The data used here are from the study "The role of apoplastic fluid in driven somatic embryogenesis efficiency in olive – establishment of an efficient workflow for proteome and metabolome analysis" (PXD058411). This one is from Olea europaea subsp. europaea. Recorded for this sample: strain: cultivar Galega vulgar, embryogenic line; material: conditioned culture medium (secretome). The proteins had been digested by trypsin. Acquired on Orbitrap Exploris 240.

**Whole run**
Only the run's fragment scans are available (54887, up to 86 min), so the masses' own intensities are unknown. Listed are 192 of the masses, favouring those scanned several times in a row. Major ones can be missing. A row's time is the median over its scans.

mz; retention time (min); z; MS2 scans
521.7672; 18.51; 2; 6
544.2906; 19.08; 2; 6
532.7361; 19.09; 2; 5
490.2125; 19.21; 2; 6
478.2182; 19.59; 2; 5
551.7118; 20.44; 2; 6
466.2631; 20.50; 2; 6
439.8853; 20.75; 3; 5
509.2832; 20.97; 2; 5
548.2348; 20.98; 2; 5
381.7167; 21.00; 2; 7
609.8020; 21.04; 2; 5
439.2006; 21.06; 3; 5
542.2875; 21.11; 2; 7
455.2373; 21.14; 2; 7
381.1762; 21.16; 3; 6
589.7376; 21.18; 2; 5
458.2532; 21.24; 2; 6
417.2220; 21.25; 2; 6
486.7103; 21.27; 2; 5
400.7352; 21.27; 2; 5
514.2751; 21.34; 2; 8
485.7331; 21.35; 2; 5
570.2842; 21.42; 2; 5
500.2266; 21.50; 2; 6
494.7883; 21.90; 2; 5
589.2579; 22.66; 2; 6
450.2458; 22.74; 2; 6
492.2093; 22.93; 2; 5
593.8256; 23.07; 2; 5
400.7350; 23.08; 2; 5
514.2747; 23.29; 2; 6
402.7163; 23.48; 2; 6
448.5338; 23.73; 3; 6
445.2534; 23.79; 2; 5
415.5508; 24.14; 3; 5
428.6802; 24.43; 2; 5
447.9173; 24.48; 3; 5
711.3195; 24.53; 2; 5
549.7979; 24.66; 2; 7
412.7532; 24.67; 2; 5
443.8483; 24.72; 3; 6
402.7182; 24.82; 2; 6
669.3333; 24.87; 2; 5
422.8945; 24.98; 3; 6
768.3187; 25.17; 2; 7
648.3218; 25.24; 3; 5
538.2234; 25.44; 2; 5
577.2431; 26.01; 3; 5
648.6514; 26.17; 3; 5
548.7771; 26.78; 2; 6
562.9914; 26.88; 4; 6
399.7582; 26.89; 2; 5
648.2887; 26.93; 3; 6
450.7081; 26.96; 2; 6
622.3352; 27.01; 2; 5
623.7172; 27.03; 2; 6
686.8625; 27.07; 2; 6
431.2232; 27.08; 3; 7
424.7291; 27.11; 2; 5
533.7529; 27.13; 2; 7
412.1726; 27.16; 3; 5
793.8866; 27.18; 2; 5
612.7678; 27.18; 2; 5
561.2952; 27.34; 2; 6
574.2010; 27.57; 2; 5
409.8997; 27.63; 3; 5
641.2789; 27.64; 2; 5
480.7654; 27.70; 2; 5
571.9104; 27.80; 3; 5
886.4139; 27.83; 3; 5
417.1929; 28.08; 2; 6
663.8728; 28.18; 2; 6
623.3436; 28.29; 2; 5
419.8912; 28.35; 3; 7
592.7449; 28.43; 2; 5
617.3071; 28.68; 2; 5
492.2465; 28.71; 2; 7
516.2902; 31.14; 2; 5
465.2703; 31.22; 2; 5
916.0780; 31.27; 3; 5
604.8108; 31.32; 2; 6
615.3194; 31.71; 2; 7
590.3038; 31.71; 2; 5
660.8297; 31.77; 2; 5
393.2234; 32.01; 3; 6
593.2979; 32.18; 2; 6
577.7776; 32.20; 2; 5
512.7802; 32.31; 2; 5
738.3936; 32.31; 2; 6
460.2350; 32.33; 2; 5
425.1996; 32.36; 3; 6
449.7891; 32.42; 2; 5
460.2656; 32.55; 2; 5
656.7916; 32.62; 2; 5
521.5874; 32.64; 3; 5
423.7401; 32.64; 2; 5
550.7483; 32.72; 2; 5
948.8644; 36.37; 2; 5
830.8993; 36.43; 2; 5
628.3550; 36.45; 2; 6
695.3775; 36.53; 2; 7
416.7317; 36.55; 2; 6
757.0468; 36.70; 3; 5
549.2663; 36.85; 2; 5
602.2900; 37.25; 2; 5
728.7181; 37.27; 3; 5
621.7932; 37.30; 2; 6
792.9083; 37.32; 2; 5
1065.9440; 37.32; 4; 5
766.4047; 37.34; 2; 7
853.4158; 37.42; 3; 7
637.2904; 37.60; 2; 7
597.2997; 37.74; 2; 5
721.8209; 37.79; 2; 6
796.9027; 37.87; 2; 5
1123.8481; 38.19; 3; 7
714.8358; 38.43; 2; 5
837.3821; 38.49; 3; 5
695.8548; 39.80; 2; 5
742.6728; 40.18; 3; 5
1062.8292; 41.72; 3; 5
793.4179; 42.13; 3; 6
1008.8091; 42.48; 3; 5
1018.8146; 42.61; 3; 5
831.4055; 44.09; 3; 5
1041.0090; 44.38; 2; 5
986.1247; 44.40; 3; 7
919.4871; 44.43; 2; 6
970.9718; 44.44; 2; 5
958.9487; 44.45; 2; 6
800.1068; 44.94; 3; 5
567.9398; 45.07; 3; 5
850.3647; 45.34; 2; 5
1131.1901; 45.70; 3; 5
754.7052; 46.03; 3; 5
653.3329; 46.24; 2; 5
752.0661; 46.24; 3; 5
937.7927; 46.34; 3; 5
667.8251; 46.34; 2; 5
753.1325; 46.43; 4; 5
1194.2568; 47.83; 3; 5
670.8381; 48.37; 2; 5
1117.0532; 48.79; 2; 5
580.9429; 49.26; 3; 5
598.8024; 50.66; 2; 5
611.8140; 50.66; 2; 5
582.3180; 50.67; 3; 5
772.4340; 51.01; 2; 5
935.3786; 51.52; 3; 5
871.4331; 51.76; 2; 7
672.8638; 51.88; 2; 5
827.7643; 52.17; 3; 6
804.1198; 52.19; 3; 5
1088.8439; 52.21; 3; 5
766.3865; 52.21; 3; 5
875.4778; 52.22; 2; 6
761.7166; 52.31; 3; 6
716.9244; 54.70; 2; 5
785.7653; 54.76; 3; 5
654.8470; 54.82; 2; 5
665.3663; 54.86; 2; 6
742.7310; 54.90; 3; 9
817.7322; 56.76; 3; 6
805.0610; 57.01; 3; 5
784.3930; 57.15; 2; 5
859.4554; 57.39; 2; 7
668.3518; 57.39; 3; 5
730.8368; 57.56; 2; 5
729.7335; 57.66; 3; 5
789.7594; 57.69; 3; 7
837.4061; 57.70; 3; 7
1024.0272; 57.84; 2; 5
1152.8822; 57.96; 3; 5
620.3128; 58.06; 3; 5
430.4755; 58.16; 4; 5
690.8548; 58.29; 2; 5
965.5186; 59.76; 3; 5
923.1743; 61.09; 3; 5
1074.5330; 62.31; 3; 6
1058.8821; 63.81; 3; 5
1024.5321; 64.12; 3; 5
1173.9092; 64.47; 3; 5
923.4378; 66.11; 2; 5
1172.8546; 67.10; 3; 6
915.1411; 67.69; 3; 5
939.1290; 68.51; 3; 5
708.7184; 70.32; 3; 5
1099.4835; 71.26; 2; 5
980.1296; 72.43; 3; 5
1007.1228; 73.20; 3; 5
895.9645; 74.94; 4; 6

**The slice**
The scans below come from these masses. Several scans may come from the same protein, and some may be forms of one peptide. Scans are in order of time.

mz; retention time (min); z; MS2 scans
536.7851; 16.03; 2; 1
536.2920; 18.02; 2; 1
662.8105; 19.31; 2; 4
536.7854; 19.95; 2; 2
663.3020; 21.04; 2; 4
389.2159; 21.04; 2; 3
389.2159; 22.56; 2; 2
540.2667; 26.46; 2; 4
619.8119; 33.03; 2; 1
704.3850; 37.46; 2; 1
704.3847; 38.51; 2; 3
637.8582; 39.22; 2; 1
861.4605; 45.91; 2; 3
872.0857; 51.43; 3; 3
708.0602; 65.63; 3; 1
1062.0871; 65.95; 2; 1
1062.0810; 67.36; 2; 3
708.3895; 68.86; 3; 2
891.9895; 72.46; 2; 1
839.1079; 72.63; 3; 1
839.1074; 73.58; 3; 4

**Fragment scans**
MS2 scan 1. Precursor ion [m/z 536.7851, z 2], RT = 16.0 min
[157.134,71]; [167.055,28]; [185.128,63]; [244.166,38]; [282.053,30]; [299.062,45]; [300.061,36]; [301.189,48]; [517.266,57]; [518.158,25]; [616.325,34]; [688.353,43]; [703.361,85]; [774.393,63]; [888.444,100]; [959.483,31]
Ranking:
1. LANSAPSIN(deam)GK - 75%
Protein: L-ascorbate oxidase homolog (OLEA9_A064167, A0A8S0QN07), if the peptide is right
Assigned peaks:
  888.444 y9
  157.134 a2
  774.393 y8
  185.128 b2
  616.325 y6
  959.483 y10

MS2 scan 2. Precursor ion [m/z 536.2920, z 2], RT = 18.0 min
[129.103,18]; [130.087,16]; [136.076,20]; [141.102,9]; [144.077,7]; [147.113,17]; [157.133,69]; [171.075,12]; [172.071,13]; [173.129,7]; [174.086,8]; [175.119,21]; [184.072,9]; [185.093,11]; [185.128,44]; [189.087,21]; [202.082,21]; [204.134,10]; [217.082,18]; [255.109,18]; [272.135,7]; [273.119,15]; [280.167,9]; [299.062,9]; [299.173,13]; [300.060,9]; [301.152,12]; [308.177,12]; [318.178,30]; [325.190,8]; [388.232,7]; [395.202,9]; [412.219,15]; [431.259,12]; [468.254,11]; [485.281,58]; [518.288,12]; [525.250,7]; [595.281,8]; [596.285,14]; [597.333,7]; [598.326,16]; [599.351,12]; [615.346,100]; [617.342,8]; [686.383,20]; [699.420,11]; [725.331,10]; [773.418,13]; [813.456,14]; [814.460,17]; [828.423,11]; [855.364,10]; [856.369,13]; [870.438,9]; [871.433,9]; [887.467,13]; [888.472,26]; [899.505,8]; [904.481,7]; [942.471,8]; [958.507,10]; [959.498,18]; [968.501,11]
Ranking:
1. LANSAPSINGK - 99%
Protein: L-ascorbate oxidase homolog (OLEA9_A064167, A0A8S0QN07)
Assigned peaks:
  615.346 y6
  157.133 a2
  185.128 b2
  318.178 y3
  202.082 internal-NS
  686.383 y7
  255.109 internal-ANS-18
  129.103 y1-18
  147.113 y1
  598.326 y6-17
  130.087 y1-17
  273.119 internal-ANS
  412.219 internal-PSIN
  773.418 y8
  172.071 internal-NG
  299.173 b3
  887.467 y9
  431.259 y4
  308.177 y6(2+)
  301.152 y3-17
  518.288 y5
  185.093 internal-PS
  958.507 y10
  204.134 y2
  870.438 y9-17
  184.072 internal-NS-18
  174.086 internal-NS-28
  597.333 y6-18
  144.077 internal-NG-28

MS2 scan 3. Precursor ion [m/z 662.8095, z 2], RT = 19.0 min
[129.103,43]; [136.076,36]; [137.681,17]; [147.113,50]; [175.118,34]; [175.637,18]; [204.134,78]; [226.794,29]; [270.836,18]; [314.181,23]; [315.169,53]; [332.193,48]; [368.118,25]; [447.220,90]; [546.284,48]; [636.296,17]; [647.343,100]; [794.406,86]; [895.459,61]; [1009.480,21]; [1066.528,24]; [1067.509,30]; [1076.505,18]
Ranking:
1. GSNGNTFTVDQGK - 99%
Protein: L-ascorbate oxidase homolog (OLEA9_A064167, A0A8S0QN07)
Assigned peaks:
  647.343 y6
  447.220 y4
  794.406 y7
  204.134 y2
  895.459 y8
  315.169 y3-17
  147.113 y1
  546.284 y5
  332.193 y3
  129.103 y1-18
  1066.528 y10
  314.181 y3-18
  1009.480 y9

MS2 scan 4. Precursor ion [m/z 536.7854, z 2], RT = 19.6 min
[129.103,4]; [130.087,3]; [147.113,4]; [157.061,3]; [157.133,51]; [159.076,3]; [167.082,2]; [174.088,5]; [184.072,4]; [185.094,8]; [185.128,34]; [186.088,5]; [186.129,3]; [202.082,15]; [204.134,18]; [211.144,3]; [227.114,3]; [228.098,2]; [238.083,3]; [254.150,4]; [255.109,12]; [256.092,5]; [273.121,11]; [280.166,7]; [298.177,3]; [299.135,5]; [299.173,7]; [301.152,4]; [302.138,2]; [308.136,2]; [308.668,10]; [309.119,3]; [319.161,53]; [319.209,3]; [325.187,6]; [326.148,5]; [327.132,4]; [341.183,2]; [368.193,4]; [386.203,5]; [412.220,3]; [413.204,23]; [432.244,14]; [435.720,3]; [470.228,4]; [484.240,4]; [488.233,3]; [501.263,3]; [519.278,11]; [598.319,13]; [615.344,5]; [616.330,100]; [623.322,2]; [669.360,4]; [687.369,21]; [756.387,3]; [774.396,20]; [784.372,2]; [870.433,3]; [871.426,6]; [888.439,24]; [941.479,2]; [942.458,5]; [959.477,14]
Against scan 2, this peptide measures about 0.99 Da heavier. Shared peaks include scan 2's b2, b3, y1 and y2. Shifted by that mass, divided by the ion's charge: that scan's y3 to 319.161, y4 to 432.244, y5 to 519.278, y6 to 616.330, y6(2+) to 308.668.
Ranking:
1. LANSAPSIN(deam)GK - 99%
Protein: L-ascorbate oxidase homolog (OLEA9_A064167, A0A8S0QN07)
Assigned peaks:
  616.330 y6
  319.161 y3
  157.133 a2
  185.128 b2
  888.439 y9
  413.204 internal-PSIN(deam)
  687.369 y7
  774.396 y8
  204.134 y2
  202.082 internal-NS
  959.477 y10
  432.244 y4
  598.319 y6-18
  255.109 internal-ANS-18
  519.278 y5
  273.121 internal-ANS
  308.668 y6(2+)
  185.094 internal-PS
  299.173 b3
  280.166 internal-PSI-18
  174.088 internal-NS-28
  186.088 internal-AN
  942.458 y10-17
  386.203 b4
  129.103 y1-18
  470.228 internal-PSIN(deam)G
  368.193 b4-18
  147.113 y1
  301.152 y3-18
  184.072 internal-NS-18
  669.360 y7-18
  870.433 y9-18
  435.720 y9-18(2+)
  756.387 y8-18
  298.177 internal-PSI
  501.263 y5-18
  159.076 internal-SA
  130.087 y1-17
  167.082 internal-PS-18

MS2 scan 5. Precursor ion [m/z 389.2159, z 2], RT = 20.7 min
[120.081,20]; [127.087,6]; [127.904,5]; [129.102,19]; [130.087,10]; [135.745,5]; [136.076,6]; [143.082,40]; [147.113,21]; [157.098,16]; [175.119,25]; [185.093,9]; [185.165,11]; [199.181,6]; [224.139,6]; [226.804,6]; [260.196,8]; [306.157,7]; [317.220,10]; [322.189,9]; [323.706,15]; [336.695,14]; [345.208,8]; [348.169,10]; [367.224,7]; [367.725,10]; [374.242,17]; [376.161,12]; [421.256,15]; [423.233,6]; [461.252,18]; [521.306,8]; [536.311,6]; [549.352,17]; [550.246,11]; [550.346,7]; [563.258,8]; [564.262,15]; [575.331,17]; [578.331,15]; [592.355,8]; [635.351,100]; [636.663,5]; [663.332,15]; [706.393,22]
Ranking:
1. AAGGFGGIK - 99%
Protein: L-ascorbate oxidase homolog (OLEA9_A064167, A0A8S0QN07)
Assigned peaks:
  635.351 y7
  143.082 b2
  706.393 y8
  147.113 y1
  120.081 immonium F
  129.102 y1-18
  374.242 y4
  578.331 y6
  130.087 y1-17
  317.220 y3
  521.306 y5
  260.196 y2

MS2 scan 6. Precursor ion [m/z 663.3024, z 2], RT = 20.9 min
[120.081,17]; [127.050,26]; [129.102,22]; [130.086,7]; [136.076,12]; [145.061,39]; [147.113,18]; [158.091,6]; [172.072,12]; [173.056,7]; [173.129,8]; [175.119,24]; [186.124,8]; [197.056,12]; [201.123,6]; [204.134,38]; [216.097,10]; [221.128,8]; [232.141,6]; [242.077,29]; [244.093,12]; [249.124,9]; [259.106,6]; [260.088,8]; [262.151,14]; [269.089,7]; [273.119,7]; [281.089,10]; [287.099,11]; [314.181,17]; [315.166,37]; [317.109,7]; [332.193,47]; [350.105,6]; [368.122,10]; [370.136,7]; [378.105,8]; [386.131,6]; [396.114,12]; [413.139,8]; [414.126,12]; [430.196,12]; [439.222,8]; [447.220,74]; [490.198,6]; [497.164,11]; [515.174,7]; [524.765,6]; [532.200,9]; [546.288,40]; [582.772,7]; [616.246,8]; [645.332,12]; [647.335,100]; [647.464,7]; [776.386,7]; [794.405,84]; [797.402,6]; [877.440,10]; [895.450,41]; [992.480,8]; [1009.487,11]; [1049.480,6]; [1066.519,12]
Relative to scan 3, this peptide measures about 0.99 Da heavier. Recurring here: that scan's y3, y4, y5, y6, y7, y8, y9 and y10.
Ranking:
1. GSN(deam)GNTFTVDQGK - 99%
Protein: L-ascorbate oxidase homolog (OLEA9_A064167, A0A8S0QN07)
Assigned peaks:
  647.335 y6
  794.405 y7
  447.220 y4
  332.193 y3
  895.450 y8
  546.288 y5
  145.061 b2
  204.134 y2
  315.166 y3-17
  242.077 b3-18
  127.050 b2-18
  129.102 y1-18
  147.113 y1
  314.181 y3-18
  120.081 immonium F
  1066.519 y10
  244.093 internal-DQ
  430.196 y4-17
  172.072 internal-GN
  414.126 b5-17
  287.099 internal-N(deam)GN
  1009.487 y9
  216.097 internal-NT
  877.440 y8-18
  249.124 internal-TF
  532.200 b6
  413.139 b5-18
  439.222 y8-18(2+)
  260.088 b3
  186.124 y2-18
  221.128 internal-TF-28
  173.129 internal-TV-28
  515.174 b6-17
  317.109 b4
  273.119 internal-GNT
  776.386 y7-18
  130.086 y1-17
  173.056 internal-N(deam)G
  201.123 internal-TV
  1049.480 y10-17

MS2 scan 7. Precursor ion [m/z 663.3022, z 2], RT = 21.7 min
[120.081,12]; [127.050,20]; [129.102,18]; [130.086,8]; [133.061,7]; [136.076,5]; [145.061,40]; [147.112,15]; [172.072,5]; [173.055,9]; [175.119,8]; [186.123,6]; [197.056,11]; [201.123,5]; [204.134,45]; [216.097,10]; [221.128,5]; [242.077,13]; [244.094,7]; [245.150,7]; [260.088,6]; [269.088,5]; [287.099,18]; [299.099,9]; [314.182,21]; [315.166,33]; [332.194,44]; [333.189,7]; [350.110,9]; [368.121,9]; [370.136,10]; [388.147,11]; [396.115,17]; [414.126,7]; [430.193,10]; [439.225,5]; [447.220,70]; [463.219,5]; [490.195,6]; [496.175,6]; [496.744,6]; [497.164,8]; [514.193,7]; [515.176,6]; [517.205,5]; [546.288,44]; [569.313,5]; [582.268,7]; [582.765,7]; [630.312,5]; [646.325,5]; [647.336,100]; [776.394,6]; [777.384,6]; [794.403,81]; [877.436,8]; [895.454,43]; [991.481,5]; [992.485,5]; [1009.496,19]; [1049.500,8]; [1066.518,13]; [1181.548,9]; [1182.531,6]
The same precursor as scan 6. Shared peaks include scan 6's y3, y4, y5, y6, y7, y8, y9 and y10.
Ranking:
1. GSN(deam)GNTFTVDQGK - 99%
Protein: L-ascorbate oxidase homolog (OLEA9_A064167, A0A8S0QN07)
Assigned peaks:
  647.336 y6
  794.403 y7
  447.220 y4
  204.134 y2
  546.288 y5
  332.194 y3
  895.454 y8
  145.061 b2
  315.166 y3-17
  314.182 y3-18
  127.050 b2-18
  1009.496 y9
  287.099 internal-N(deam)GN
  129.102 y1-18
  147.112 y1
  1066.518 y10
  242.077 b3-18
  120.081 immonium F
  388.147 internal-N(deam)GNT
  430.193 y4-17
  216.097 internal-NT
  173.055 internal-N(deam)G
  1181.548 y11
  299.099 b4-18
  130.086 y1-17
  877.436 y8-18
  1049.500 y10-17
  244.094 internal-DQ
  582.765 y11-17(2+)
  582.268 y11-18(2+)
  414.126 b5-17
  514.193 b6-18
  776.394 y7-18
  260.088 b3
  777.384 y7-17
  515.176 b6-17
  186.123 y2-18
  439.225 y8-18(2+)
  630.312 y6-17
  992.485 y9-18 M+1
  201.123 internal-TV
  991.481 y9-18
  463.219 internal-FTVD
  172.072 internal-GN

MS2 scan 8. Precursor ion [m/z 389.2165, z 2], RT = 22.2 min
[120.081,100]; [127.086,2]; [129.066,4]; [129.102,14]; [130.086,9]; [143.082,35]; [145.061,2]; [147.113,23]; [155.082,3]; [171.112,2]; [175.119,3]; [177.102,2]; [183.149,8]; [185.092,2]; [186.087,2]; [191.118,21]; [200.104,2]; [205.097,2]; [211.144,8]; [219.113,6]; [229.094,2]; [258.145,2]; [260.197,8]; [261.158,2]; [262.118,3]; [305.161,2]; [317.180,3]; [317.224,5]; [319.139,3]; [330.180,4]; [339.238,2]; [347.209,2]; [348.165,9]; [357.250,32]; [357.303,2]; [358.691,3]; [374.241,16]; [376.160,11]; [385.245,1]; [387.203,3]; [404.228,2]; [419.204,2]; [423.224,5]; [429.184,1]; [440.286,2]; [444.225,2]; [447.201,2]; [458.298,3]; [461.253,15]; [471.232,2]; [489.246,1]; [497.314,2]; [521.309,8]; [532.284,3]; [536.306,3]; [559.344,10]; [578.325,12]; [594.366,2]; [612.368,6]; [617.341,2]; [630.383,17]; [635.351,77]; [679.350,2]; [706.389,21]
Same precursor as scan 5, but 2 min later. The peaks in common include scan 5's b2, y1, y2, y4, y5, y6, y7 and y8.
Ranking:
1. AAGGFGGIK - 99%
Protein: L-ascorbate oxidase homolog (OLEA9_A064167, A0A8S0QN07)
Assigned peaks:
  120.081 immonium F
  635.351 y7
  143.082 b2
  147.113 y1
  706.389 y8
  374.241 y4
  129.102 y1-18
  578.325 y6
  130.086 y1-17
  260.197 y2
  521.309 y5
  129.066 internal-AG
  262.118 internal-GGF
  319.139 internal-GGFG
  261.158 y5(2+)
  200.104 b3
  171.112 internal-GI
  205.097 internal-GF
  177.102 internal-GF-28
  186.087 internal-AGG

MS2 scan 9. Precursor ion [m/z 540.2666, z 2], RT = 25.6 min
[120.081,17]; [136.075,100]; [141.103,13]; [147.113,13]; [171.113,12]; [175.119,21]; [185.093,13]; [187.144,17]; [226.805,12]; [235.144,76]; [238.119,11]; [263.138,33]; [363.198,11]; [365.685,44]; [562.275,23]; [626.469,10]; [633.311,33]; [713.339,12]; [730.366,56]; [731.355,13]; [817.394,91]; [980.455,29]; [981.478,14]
Ranking:
1. VYSPANSWR - 99%
Protein: L-ascorbate oxidase homolog (OLEA9_A064167, A0A8S0QN07)
Assigned peaks:
  136.075 immonium Y
  817.394 y7
  235.144 a2
  730.366 y6
  365.685 y6(2+)
  263.138 b2
  633.311 y5
  980.455 y8
  562.275 y4
  175.119 y1
  185.093 internal-SP
  713.339 y6-17

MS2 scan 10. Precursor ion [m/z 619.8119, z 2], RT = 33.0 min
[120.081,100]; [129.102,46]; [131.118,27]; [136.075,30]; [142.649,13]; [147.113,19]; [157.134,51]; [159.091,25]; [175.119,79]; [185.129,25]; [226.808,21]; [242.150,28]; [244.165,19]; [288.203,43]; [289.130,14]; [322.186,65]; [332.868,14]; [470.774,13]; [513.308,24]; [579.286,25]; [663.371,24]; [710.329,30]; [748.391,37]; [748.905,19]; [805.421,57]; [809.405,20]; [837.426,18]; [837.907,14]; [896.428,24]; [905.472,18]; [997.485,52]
Ranking:
1. LQTSVMAADFR - 99%
Protein: L-ascorbate oxidase homolog (OLEA9_A064167, A0A8S0QN07)
Assigned peaks:
  120.081 immonium F
  175.119 y1
  322.186 y2
  997.485 y9
  710.329 y6
  242.150 b2
  579.286 y5
  896.428 y8
  809.405 y7

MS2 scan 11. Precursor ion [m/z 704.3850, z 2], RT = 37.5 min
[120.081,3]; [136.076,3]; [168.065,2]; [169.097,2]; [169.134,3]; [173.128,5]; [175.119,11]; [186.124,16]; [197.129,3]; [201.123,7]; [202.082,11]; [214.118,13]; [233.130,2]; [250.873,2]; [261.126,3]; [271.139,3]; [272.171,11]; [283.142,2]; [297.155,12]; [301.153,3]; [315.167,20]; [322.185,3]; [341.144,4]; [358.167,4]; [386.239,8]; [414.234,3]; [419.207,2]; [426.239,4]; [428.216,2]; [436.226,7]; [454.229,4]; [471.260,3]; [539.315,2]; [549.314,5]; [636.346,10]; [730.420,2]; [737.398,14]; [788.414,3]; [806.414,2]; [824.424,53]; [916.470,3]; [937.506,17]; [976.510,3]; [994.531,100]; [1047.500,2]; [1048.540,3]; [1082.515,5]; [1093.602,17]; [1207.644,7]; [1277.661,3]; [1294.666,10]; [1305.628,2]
Ranking:
1. ISNVGLSTSINFR - 99%
Protein: L-ascorbate oxidase homolog (OLEA9_A064167, A0A8S0QN07)
Assigned peaks:
  994.531 y9
  824.424 y7
  315.167 b3
  937.506 y8
  1093.602 y10
  186.124 internal-NV-28
  737.398 y6
  214.118 internal-NV
  297.155 b3-18
  202.082 internal-SN
  175.119 y1
  1294.666 y12
  636.346 y5
  386.239 a4
  201.123 b2
  1207.644 y11
  436.226 y3
  549.314 y4
  173.128 a2
  454.229 b5-17
  120.081 immonium F
  322.185 y2
  271.139 internal-NVG
  414.234 b4
  976.510 y9-18
  1277.661 y12-17
  301.153 internal-SNV
  471.260 b5
  283.142 internal-SNV-18
  419.207 y3-17
  806.414 y7-18

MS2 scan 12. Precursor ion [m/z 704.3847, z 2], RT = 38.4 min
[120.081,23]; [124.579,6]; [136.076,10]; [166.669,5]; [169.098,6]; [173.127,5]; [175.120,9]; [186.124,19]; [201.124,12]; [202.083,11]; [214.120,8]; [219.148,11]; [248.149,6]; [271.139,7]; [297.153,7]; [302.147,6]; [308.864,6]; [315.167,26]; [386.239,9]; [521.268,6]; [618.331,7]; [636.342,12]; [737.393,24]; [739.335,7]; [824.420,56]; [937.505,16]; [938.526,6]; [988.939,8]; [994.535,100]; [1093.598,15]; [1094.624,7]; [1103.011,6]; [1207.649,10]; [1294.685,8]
Same precursor as scan 11. Recurring here: that scan's y5, y6, y7, y8, y9, y10, y11 and y12.
Ranking:
1. ISNVGLSTSINFR - 99%
Protein: L-ascorbate oxidase homolog (OLEA9_A064167, A0A8S0QN07)
Assigned peaks:
  994.535 y9
  824.420 y7
  315.167 b3
  737.393 y6
  120.081 immonium F
  186.124 internal-NV-28
  937.505 y8
  1093.598 y10
  636.342 y5
  201.124 b2
  202.083 internal-SN
  1207.649 y11
  175.120 y1
  1294.685 y12
  214.120 internal-NV
  618.331 y5-18
  297.153 b3-18
  271.139 internal-NVG
  173.127 a2

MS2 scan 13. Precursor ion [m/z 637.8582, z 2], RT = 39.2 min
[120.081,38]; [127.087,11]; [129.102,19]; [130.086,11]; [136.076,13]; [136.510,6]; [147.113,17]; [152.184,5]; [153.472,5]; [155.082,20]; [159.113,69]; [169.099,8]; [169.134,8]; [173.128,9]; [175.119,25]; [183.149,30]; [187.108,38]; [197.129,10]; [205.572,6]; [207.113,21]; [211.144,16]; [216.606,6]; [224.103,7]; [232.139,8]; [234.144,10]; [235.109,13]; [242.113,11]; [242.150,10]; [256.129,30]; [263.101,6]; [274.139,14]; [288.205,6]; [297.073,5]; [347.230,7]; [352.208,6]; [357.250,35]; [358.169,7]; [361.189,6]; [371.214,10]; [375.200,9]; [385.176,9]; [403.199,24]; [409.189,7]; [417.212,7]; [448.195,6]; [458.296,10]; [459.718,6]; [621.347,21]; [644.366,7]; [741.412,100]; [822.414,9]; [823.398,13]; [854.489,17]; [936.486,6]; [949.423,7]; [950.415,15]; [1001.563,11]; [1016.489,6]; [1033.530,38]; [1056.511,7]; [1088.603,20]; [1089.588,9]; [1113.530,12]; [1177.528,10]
Ranking:
1. SVSFIPADTPLK - 99%
Protein: L-ascorbate oxidase homolog (OLEA9_A064167, A0A8S0QN07)
Assigned peaks:
  741.412 y7
  159.113 a2
  187.108 b2
  120.081 immonium F
  357.250 y3
  183.149 internal-IP-28
  256.129 b3-18
  403.199 b4-18
  207.113 internal-SF-28
  1088.603 y10
  129.102 y1-18
  147.113 y1
  854.489 y8
  211.144 internal-IP
  274.139 b3
  235.109 internal-SF
  1001.563 y9
  130.086 y1-17
  458.296 y4
  371.214 y7(2+)
  169.099 b2-18
  644.366 y6

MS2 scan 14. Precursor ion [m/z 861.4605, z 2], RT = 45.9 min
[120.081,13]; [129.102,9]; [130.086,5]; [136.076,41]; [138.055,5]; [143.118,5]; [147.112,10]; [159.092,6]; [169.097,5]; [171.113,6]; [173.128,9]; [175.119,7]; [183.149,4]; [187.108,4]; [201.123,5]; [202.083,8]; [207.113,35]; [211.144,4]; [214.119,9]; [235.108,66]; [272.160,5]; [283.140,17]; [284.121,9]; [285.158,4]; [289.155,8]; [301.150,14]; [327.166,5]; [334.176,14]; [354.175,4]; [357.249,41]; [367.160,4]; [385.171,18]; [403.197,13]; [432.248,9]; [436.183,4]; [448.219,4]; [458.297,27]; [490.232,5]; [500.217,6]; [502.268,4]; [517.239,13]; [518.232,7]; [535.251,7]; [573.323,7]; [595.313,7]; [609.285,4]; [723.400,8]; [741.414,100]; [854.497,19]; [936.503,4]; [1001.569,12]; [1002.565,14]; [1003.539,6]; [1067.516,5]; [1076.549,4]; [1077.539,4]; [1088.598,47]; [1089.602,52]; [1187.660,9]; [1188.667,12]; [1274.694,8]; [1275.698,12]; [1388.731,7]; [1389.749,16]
Against scan 13, the neutral mass is about 447.20 Da heavier. The peaks in common include that scan's y1, y3, y4, y7, y8, y9 and y10.
Ranking:
1. YAVNSVSFIPADTPLK - 99%
Protein: L-ascorbate oxidase homolog (OLEA9_A064167, A0A8S0QN07)
Assigned peaks:
  741.414 y7
  235.108 b2
  1089.602 y10 M+1
  1088.598 y10
  136.076 immonium Y
  357.249 y3
  207.113 a2
  458.297 y4
  854.497 y8
  385.171 internal-PADT
  283.140 internal-VNS-18
  301.150 internal-VNS
  334.176 b3
  1002.565 y9 M+1
  120.081 immonium F
  517.239 b5-18
  1188.667 y11 M+1
  1275.698 y12 M+1
  1001.569 y9
  147.112 y1
  214.119 internal-VN
  284.121 internal-PAD
  129.102 y1-18
  1187.660 y11
  202.083 internal-NS
  1274.694 y12
  723.400 y7-18
  573.323 y5
  1388.731 y13
  535.251 b5
  171.113 internal-AV
  143.118 internal-AV-28
  169.097 internal-PA
  130.086 y1-17
  448.219 b4
  187.108 internal-SV
  211.144 internal-IP
  183.149 internal-IP-28
  285.158 internal-AVN

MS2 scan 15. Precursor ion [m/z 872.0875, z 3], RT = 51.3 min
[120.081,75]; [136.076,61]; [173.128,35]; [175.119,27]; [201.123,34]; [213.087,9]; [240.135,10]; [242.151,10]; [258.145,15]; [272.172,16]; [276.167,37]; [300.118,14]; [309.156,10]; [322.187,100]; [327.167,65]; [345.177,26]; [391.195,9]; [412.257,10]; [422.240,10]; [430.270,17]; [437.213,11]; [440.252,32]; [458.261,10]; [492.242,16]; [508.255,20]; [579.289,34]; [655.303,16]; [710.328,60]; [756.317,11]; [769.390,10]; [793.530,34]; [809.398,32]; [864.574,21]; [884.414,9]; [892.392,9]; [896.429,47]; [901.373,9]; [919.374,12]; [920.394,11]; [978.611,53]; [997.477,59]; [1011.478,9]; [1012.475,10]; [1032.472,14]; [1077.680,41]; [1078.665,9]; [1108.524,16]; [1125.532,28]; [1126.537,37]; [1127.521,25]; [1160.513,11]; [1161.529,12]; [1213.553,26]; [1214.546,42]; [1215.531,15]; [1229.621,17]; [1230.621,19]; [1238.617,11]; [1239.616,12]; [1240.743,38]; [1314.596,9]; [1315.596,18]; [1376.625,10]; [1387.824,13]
Against scan 10, this peptide measures about 1375.63 Da heavier. The peaks in common include scan 10's y1, y2, y5, y6, y7, y8 and y9.
Ranking:
1. SLGSIPDSPTGSGGYLQTSVMAADFR - 99%
Protein: L-ascorbate oxidase homolog (OLEA9_A064167, A0A8S0QN07)
Assigned peaks:
  322.187 y2
  120.081 immonium F
  327.167 b4-18
  136.076 immonium Y
  710.328 y6
  997.477 y9
  896.429 y8
  1126.537 y22-18(2+)
  173.128 a2
  579.289 y5
  201.123 b2
  440.252 b5-18
  809.398 y7
  1125.532 y10
  175.119 y1
  345.177 b4
  508.255 y4
  258.145 b3
  300.118 internal-PDS
  1239.616 y11 M+1
  1238.617 y11
  437.213 y3
  242.151 internal-LQ
  458.261 b5
  1376.625 b15
  240.135 b3-18
  391.195 internal-GGYL
  213.087 internal-PD

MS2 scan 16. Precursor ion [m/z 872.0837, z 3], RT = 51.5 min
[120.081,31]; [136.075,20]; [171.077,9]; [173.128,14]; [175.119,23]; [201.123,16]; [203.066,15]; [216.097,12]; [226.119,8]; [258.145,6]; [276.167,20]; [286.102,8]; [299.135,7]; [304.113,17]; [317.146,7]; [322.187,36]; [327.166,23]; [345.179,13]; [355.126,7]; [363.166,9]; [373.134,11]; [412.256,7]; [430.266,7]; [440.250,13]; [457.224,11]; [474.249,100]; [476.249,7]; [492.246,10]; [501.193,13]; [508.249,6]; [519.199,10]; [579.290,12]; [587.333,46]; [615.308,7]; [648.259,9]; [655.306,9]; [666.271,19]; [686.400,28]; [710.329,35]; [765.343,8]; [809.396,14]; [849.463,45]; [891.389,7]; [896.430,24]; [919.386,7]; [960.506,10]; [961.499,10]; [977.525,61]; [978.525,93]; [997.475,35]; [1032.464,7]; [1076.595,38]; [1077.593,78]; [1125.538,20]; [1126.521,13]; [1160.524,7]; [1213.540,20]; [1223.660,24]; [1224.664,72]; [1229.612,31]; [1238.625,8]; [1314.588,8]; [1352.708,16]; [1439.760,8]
Same precursor as scan 15 and at about the same time. Recurring here: scan 15's y4, y5, y6, y7, y8, y9, y10 and y11.
Ranking:
1. SLGSIPDSPTGSGGYLQTSVMAADFR - 99%
Protein: L-ascorbate oxidase homolog (OLEA9_A064167, A0A8S0QN07)
Assigned peaks:
  322.187 y2
  997.475 y9
  710.329 y6
  120.081 immonium F
  896.430 y8
  175.119 y1
  327.166 b4-18
  1125.538 y10
  136.075 immonium Y
  201.123 b2
  809.396 y7
  173.128 a2
  345.179 b4
  440.250 b5-18
  1126.521 y22-18(2+)
  579.290 y5
  1238.625 y11
  317.146 internal-QTS
  299.135 internal-QTS-18
  508.249 y4
  258.145 b3

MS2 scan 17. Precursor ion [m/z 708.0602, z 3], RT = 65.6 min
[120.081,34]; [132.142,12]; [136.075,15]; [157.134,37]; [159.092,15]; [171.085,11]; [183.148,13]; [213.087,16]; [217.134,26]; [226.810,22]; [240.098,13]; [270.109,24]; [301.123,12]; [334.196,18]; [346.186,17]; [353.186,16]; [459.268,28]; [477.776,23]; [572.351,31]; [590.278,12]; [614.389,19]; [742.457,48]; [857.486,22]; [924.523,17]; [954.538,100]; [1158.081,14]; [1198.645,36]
Ranking:
1. AILDNGLNLPFPDGLLINGR - 90%
Protein: L-ascorbate oxidase homolog (OLEA9_A064167, A0A8S0QN07)
Assigned peaks:
  954.538 y9
  742.457 y7
  157.134 a2
  120.081 immonium F
  572.351 y5
  459.268 y4
  270.109 internal-PDG
  477.776 y9(2+)
  857.486 y8
  924.523 b9
  346.186 y3
  213.087 internal-PD

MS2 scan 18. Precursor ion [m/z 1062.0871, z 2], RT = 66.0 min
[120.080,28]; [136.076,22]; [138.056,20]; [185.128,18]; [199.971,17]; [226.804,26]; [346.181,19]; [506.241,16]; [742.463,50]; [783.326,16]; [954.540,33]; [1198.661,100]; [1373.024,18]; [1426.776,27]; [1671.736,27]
Ranking:
1. AILDNGLN(deam)LPFPDGLLINGR - 40%
2. AILDNGLNLPFPDGLLINGR with an M+1 precursor - 35%
3. AILDN(deam)GLNLPFPDGLLINGR - 10%
The 1 Da shift has two readings: isotope or deamidation.
Protein: L-ascorbate oxidase homolog (OLEA9_A064167, A0A8S0QN07)
Assigned peaks (first sequence):
  1198.661 y11
  742.463 y7
  954.540 y9
  120.080 immonium F
  1426.776 y13
  346.181 y3
  185.128 b2

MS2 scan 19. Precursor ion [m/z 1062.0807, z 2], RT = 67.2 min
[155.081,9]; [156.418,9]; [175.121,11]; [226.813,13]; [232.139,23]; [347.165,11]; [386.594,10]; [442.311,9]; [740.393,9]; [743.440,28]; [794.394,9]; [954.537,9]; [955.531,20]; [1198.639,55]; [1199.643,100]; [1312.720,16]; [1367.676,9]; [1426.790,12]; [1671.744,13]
Relative to scan 17, the neutral mass is about 0.99 Da heavier. Moved by the same mass: that scan's y3 to 347.165, y7 to 743.440, y9 to 955.531.
Ranking:
1. AILDNGLNLPFPDGLLIN(deam)GR - 90%
Protein: L-ascorbate oxidase homolog (OLEA9_A064167, A0A8S0QN07)
Assigned peaks:
  1199.643 y11
  743.440 y7
  232.139 y2
  955.531 y9
  1312.720 y12
  1426.790 y13
  347.165 y3
  175.121 y1
  794.394 b8-17

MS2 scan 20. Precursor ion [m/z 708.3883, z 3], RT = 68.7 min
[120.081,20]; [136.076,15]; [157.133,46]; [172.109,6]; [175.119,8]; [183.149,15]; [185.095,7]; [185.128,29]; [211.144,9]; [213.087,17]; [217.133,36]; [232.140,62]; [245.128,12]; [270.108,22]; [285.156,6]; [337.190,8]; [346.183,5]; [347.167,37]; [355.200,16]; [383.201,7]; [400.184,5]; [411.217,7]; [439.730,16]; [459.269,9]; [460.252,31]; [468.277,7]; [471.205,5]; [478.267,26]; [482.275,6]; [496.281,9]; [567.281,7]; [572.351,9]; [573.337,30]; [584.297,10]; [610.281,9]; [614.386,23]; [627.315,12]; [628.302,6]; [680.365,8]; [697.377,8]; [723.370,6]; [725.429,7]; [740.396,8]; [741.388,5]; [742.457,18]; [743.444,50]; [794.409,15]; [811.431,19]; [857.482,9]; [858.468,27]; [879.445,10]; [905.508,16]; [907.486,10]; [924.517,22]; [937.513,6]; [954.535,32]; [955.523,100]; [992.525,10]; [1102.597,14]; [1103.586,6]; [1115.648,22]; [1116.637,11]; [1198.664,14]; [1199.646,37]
Same neutral mass as scan 19, at another charge, but 2 min later. Recurring here: that scan's y1, y2, y3, y7, y9 and y11.
Ranking:
1. AILDNGLNLPFPDGLLIN(deam)GR - 99%
Protein: L-ascorbate oxidase homolog (OLEA9_A064167, A0A8S0QN07)
Assigned peaks:
  955.523 y9
  232.140 y2
  743.444 y7
  157.133 a2
  1199.646 y11
  347.167 y3
  217.133 internal-PF-28
  460.252 y4
  573.337 y5
  185.128 b2
  858.468 y8
  478.267 y9(2+)
  270.108 internal-PDG
  924.517 b9
  120.081 immonium F
  811.431 b8
  213.087 internal-PD
  794.409 b8-17
  183.149 internal-LP-28
  1102.597 y10
  245.128 internal-PF
  627.315 internal-PFPDGL
  907.486 b9-17
  584.297 b6
  211.144 internal-LP
  496.281 internal-PDGLL
  680.365 b7-17
  175.119 y1
  567.281 b6-17
  937.513 y9-18
  285.156 internal-NGL
  400.184 internal-LDNG

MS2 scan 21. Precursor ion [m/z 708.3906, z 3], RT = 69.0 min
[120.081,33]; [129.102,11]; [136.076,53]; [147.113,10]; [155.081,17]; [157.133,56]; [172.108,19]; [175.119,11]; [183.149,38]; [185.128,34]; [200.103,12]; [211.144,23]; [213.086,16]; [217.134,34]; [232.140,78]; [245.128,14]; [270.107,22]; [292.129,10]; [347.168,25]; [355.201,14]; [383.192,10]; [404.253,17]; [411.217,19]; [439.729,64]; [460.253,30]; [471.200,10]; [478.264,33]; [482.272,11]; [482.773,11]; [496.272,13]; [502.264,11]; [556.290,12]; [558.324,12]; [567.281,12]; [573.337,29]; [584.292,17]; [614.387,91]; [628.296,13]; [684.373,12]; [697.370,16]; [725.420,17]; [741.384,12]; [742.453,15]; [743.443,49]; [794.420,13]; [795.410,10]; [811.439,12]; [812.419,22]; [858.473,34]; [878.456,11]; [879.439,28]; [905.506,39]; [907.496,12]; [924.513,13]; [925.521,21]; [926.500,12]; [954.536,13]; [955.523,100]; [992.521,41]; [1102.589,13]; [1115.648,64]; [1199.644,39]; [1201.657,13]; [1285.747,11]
The same neutral mass as scan 19, at another charge, but 2 min later. Recurring here: scan 19's y1, y2, y3, y7, y9 and y11.
Ranking:
1. AILDNGLNLPFPDGLLIN(deam)GR - 99%
Protein: L-ascorbate oxidase homolog (OLEA9_A064167, A0A8S0QN07)
Assigned peaks:
  955.523 y9
  232.140 y2
  157.133 a2
  743.443 y7
  1199.644 y11
  858.473 y8
  185.128 b2
  120.081 immonium F
  478.264 y9(2+)
  460.253 y4
  573.337 y5
  347.168 y3
  270.107 internal-PDG
  1102.589 y10
  924.513 b9
  811.439 b8
  567.281 b6-17
  907.496 b9-17
  175.119 y1
  383.192 internal-PDGL

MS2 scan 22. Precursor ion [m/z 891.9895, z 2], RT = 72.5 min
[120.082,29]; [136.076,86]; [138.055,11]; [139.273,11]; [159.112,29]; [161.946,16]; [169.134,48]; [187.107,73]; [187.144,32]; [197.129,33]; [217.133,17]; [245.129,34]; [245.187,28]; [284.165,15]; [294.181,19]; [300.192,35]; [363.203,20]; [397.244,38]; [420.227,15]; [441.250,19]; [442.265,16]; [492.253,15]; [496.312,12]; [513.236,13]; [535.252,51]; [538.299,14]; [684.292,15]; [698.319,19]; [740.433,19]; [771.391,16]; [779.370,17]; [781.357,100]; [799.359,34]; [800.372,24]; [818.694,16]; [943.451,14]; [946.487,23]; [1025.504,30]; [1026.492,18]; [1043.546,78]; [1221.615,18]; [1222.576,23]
Ranking:
1. SVIPVPFPPPAGDYTIL - 90%
Protein: L-ascorbate oxidase homolog (OLEA9_A064167, A0A8S0QN07)
Assigned peaks:
  136.076 immonium Y
  1043.546 y10
  187.107 b2
  535.252 internal-PPPAGD
  397.244 b4
  300.192 b3
  159.112 a2
  120.082 immonium F
  245.187 y2
  946.487 y9
  363.203 internal-PPPA
  740.433 b7
  294.181 internal-PVP
  441.250 internal-PVPF
  420.227 internal-PPPAG
  538.299 internal-PVPFP
  496.312 b5

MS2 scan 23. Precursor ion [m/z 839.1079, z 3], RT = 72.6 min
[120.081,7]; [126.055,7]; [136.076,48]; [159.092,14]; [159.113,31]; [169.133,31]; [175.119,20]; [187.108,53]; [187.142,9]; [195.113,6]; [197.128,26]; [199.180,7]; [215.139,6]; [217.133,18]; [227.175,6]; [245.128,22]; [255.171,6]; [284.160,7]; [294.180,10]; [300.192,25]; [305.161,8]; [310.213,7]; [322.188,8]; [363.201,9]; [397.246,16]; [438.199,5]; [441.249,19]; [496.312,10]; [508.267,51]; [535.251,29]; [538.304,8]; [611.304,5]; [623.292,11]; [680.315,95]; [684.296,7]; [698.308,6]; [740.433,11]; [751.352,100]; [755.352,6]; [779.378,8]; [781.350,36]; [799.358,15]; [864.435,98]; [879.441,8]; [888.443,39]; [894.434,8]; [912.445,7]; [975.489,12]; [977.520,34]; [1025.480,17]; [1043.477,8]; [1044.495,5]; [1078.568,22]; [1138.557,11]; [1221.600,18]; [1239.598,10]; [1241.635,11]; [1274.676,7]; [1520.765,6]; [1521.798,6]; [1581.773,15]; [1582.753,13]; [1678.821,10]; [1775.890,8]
Compared with scan 22, this peptide measures about 732.34 Da heavier. Recurring here: scan 22's b2, b3, b4, b5 and b7. Shifted by that mass: scan 22's y2 to 977.520 (y8 here), y9 to 1678.821 (y15 here), y10 to 1775.890 (y16 here).
Ranking:
1. SVIPVPFPPPAGDYTILAGDWFR - 99%
Protein: L-ascorbate oxidase homolog (OLEA9_A064167, A0A8S0QN07)
Assigned peaks:
  751.352 y6
  864.435 y7
  680.315 y5
  187.108 b2
  508.267 y3
  136.076 immonium Y
  888.443 y16(2+)
  977.520 y8
  169.133 internal-PV-28
  159.113 a2
  535.251 internal-PPPAGD
  197.128 internal-PV
  300.192 b3
  245.128 internal-PF
  1078.568 y9
  175.119 y1
  441.249 internal-PVPF
  217.133 internal-PF-28
  397.246 b4
  1581.773 y14
  159.092 immonium W
  623.292 y4
  1241.635 y10
  740.433 b7
  294.180 internal-PVP
  496.312 b5
  1678.821 y15
  363.201 internal-PPPA
  322.188 y2
  538.304 internal-PVPFP
  1775.890 y16
  305.161 y2-17
  879.441 y16-18(2+)
  120.081 immonium F
  310.213 internal-VIP
  1274.676 b13
  199.180 internal-IL-28
  227.175 internal-IL
  1520.765 b15-18
  195.113 internal-PP
  215.139 internal-TI
  438.199 internal-PPAGD

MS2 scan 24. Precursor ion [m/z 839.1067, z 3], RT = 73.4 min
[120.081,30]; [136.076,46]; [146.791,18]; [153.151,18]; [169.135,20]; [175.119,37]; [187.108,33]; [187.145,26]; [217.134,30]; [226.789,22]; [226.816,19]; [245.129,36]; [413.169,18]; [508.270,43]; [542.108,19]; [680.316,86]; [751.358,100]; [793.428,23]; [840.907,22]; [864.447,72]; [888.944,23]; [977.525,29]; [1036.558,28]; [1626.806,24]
The same precursor as scan 23. Shared peaks include scan 23's b2, y1, y3, y5, y6, y7 and y8.
Ranking:
1. SVIPVPFPPPAGDYTILAGDWFR - 90%
Protein: L-ascorbate oxidase homolog (OLEA9_A064167, A0A8S0QN07)
Assigned peaks:
  751.358 y6
  680.316 y5
  864.447 y7
  136.076 immonium Y
  508.270 y3
  175.119 y1
  245.129 internal-PF
  187.108 b2
  217.134 internal-PF-28
  120.081 immonium F
  977.525 y8

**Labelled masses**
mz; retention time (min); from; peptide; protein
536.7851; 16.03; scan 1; LANSAPSIN(deam)GK (uncertain); L-ascorbate oxidase homolog (A0A8S0QN07), if the peptide is right
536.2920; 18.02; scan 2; LANSAPSINGK; L-ascorbate oxidase homolog (A0A8S0QN07)
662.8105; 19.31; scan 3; GSNGNTFTVDQGK; L-ascorbate oxidase homolog (A0A8S0QN07)
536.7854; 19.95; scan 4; LANSAPSIN(deam)GK; L-ascorbate oxidase homolog (A0A8S0QN07)
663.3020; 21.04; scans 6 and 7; GSN(deam)GNTFTVDQGK; L-ascorbate oxidase homolog (A0A8S0QN07)
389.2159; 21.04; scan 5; AAGGFGGIK; L-ascorbate oxidase homolog (A0A8S0QN07)
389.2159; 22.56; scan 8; AAGGFGGIK; L-ascorbate oxidase homolog (A0A8S0QN07)
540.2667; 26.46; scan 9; VYSPANSWR; L-ascorbate oxidase homolog (A0A8S0QN07)
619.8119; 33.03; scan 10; LQTSVMAADFR; L-ascorbate oxidase homolog (A0A8S0QN07)
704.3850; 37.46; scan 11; ISNVGLSTSINFR; L-ascorbate oxidase homolog (A0A8S0QN07)
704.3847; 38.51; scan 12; ISNVGLSTSINFR; L-ascorbate oxidase homolog (A0A8S0QN07)
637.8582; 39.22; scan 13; SVSFIPADTPLK; L-ascorbate oxidase homolog (A0A8S0QN07)
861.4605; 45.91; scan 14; YAVNSVSFIPADTPLK; L-ascorbate oxidase homolog (A0A8S0QN07)
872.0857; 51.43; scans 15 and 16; SLGSIPDSPTGSGGYLQTSVMAADFR; L-ascorbate oxidase homolog (A0A8S0QN07)
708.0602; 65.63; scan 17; AILDNGLNLPFPDGLLINGR; L-ascorbate oxidase homolog (A0A8S0QN07)
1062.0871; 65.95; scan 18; AILDNGLN(deam)LPFPDGLLINGR (uncertain); L-ascorbate oxidase homolog (A0A8S0QN07)
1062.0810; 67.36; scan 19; AILDNGLNLPFPDGLLIN(deam)GR; L-ascorbate oxidase homolog (A0A8S0QN07)
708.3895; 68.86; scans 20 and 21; AILDNGLNLPFPDGLLIN(deam)GR; L-ascorbate oxidase homolog (A0A8S0QN07)
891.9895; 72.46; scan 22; SVIPVPFPPPAGDYTIL; L-ascorbate oxidase homolog (A0A8S0QN07)
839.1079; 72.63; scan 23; SVIPVPFPPPAGDYTILAGDWFR; L-ascorbate oxidase homolog (A0A8S0QN07)
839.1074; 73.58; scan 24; SVIPVPFPPPAGDYTILAGDWFR; L-ascorbate oxidase homolog (A0A8S0QN07)

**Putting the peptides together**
- Scans 2, 3, 4, 5, 6, 7, 8, 9, 10, 11, 12, 13, 14, 15, 16, 17, 18, 19, 20, 21, 22, 23 and 24: 12 peptides of L-ascorbate oxidase homolog (OLEA9_A064167, A0A8S0QN07). These scans cover residues 132-140, 145-167, 175-207, 213-225, 350-360, 363-378, 390-415 and 508-516 of its 539 residues. Scan 1 may belong here too.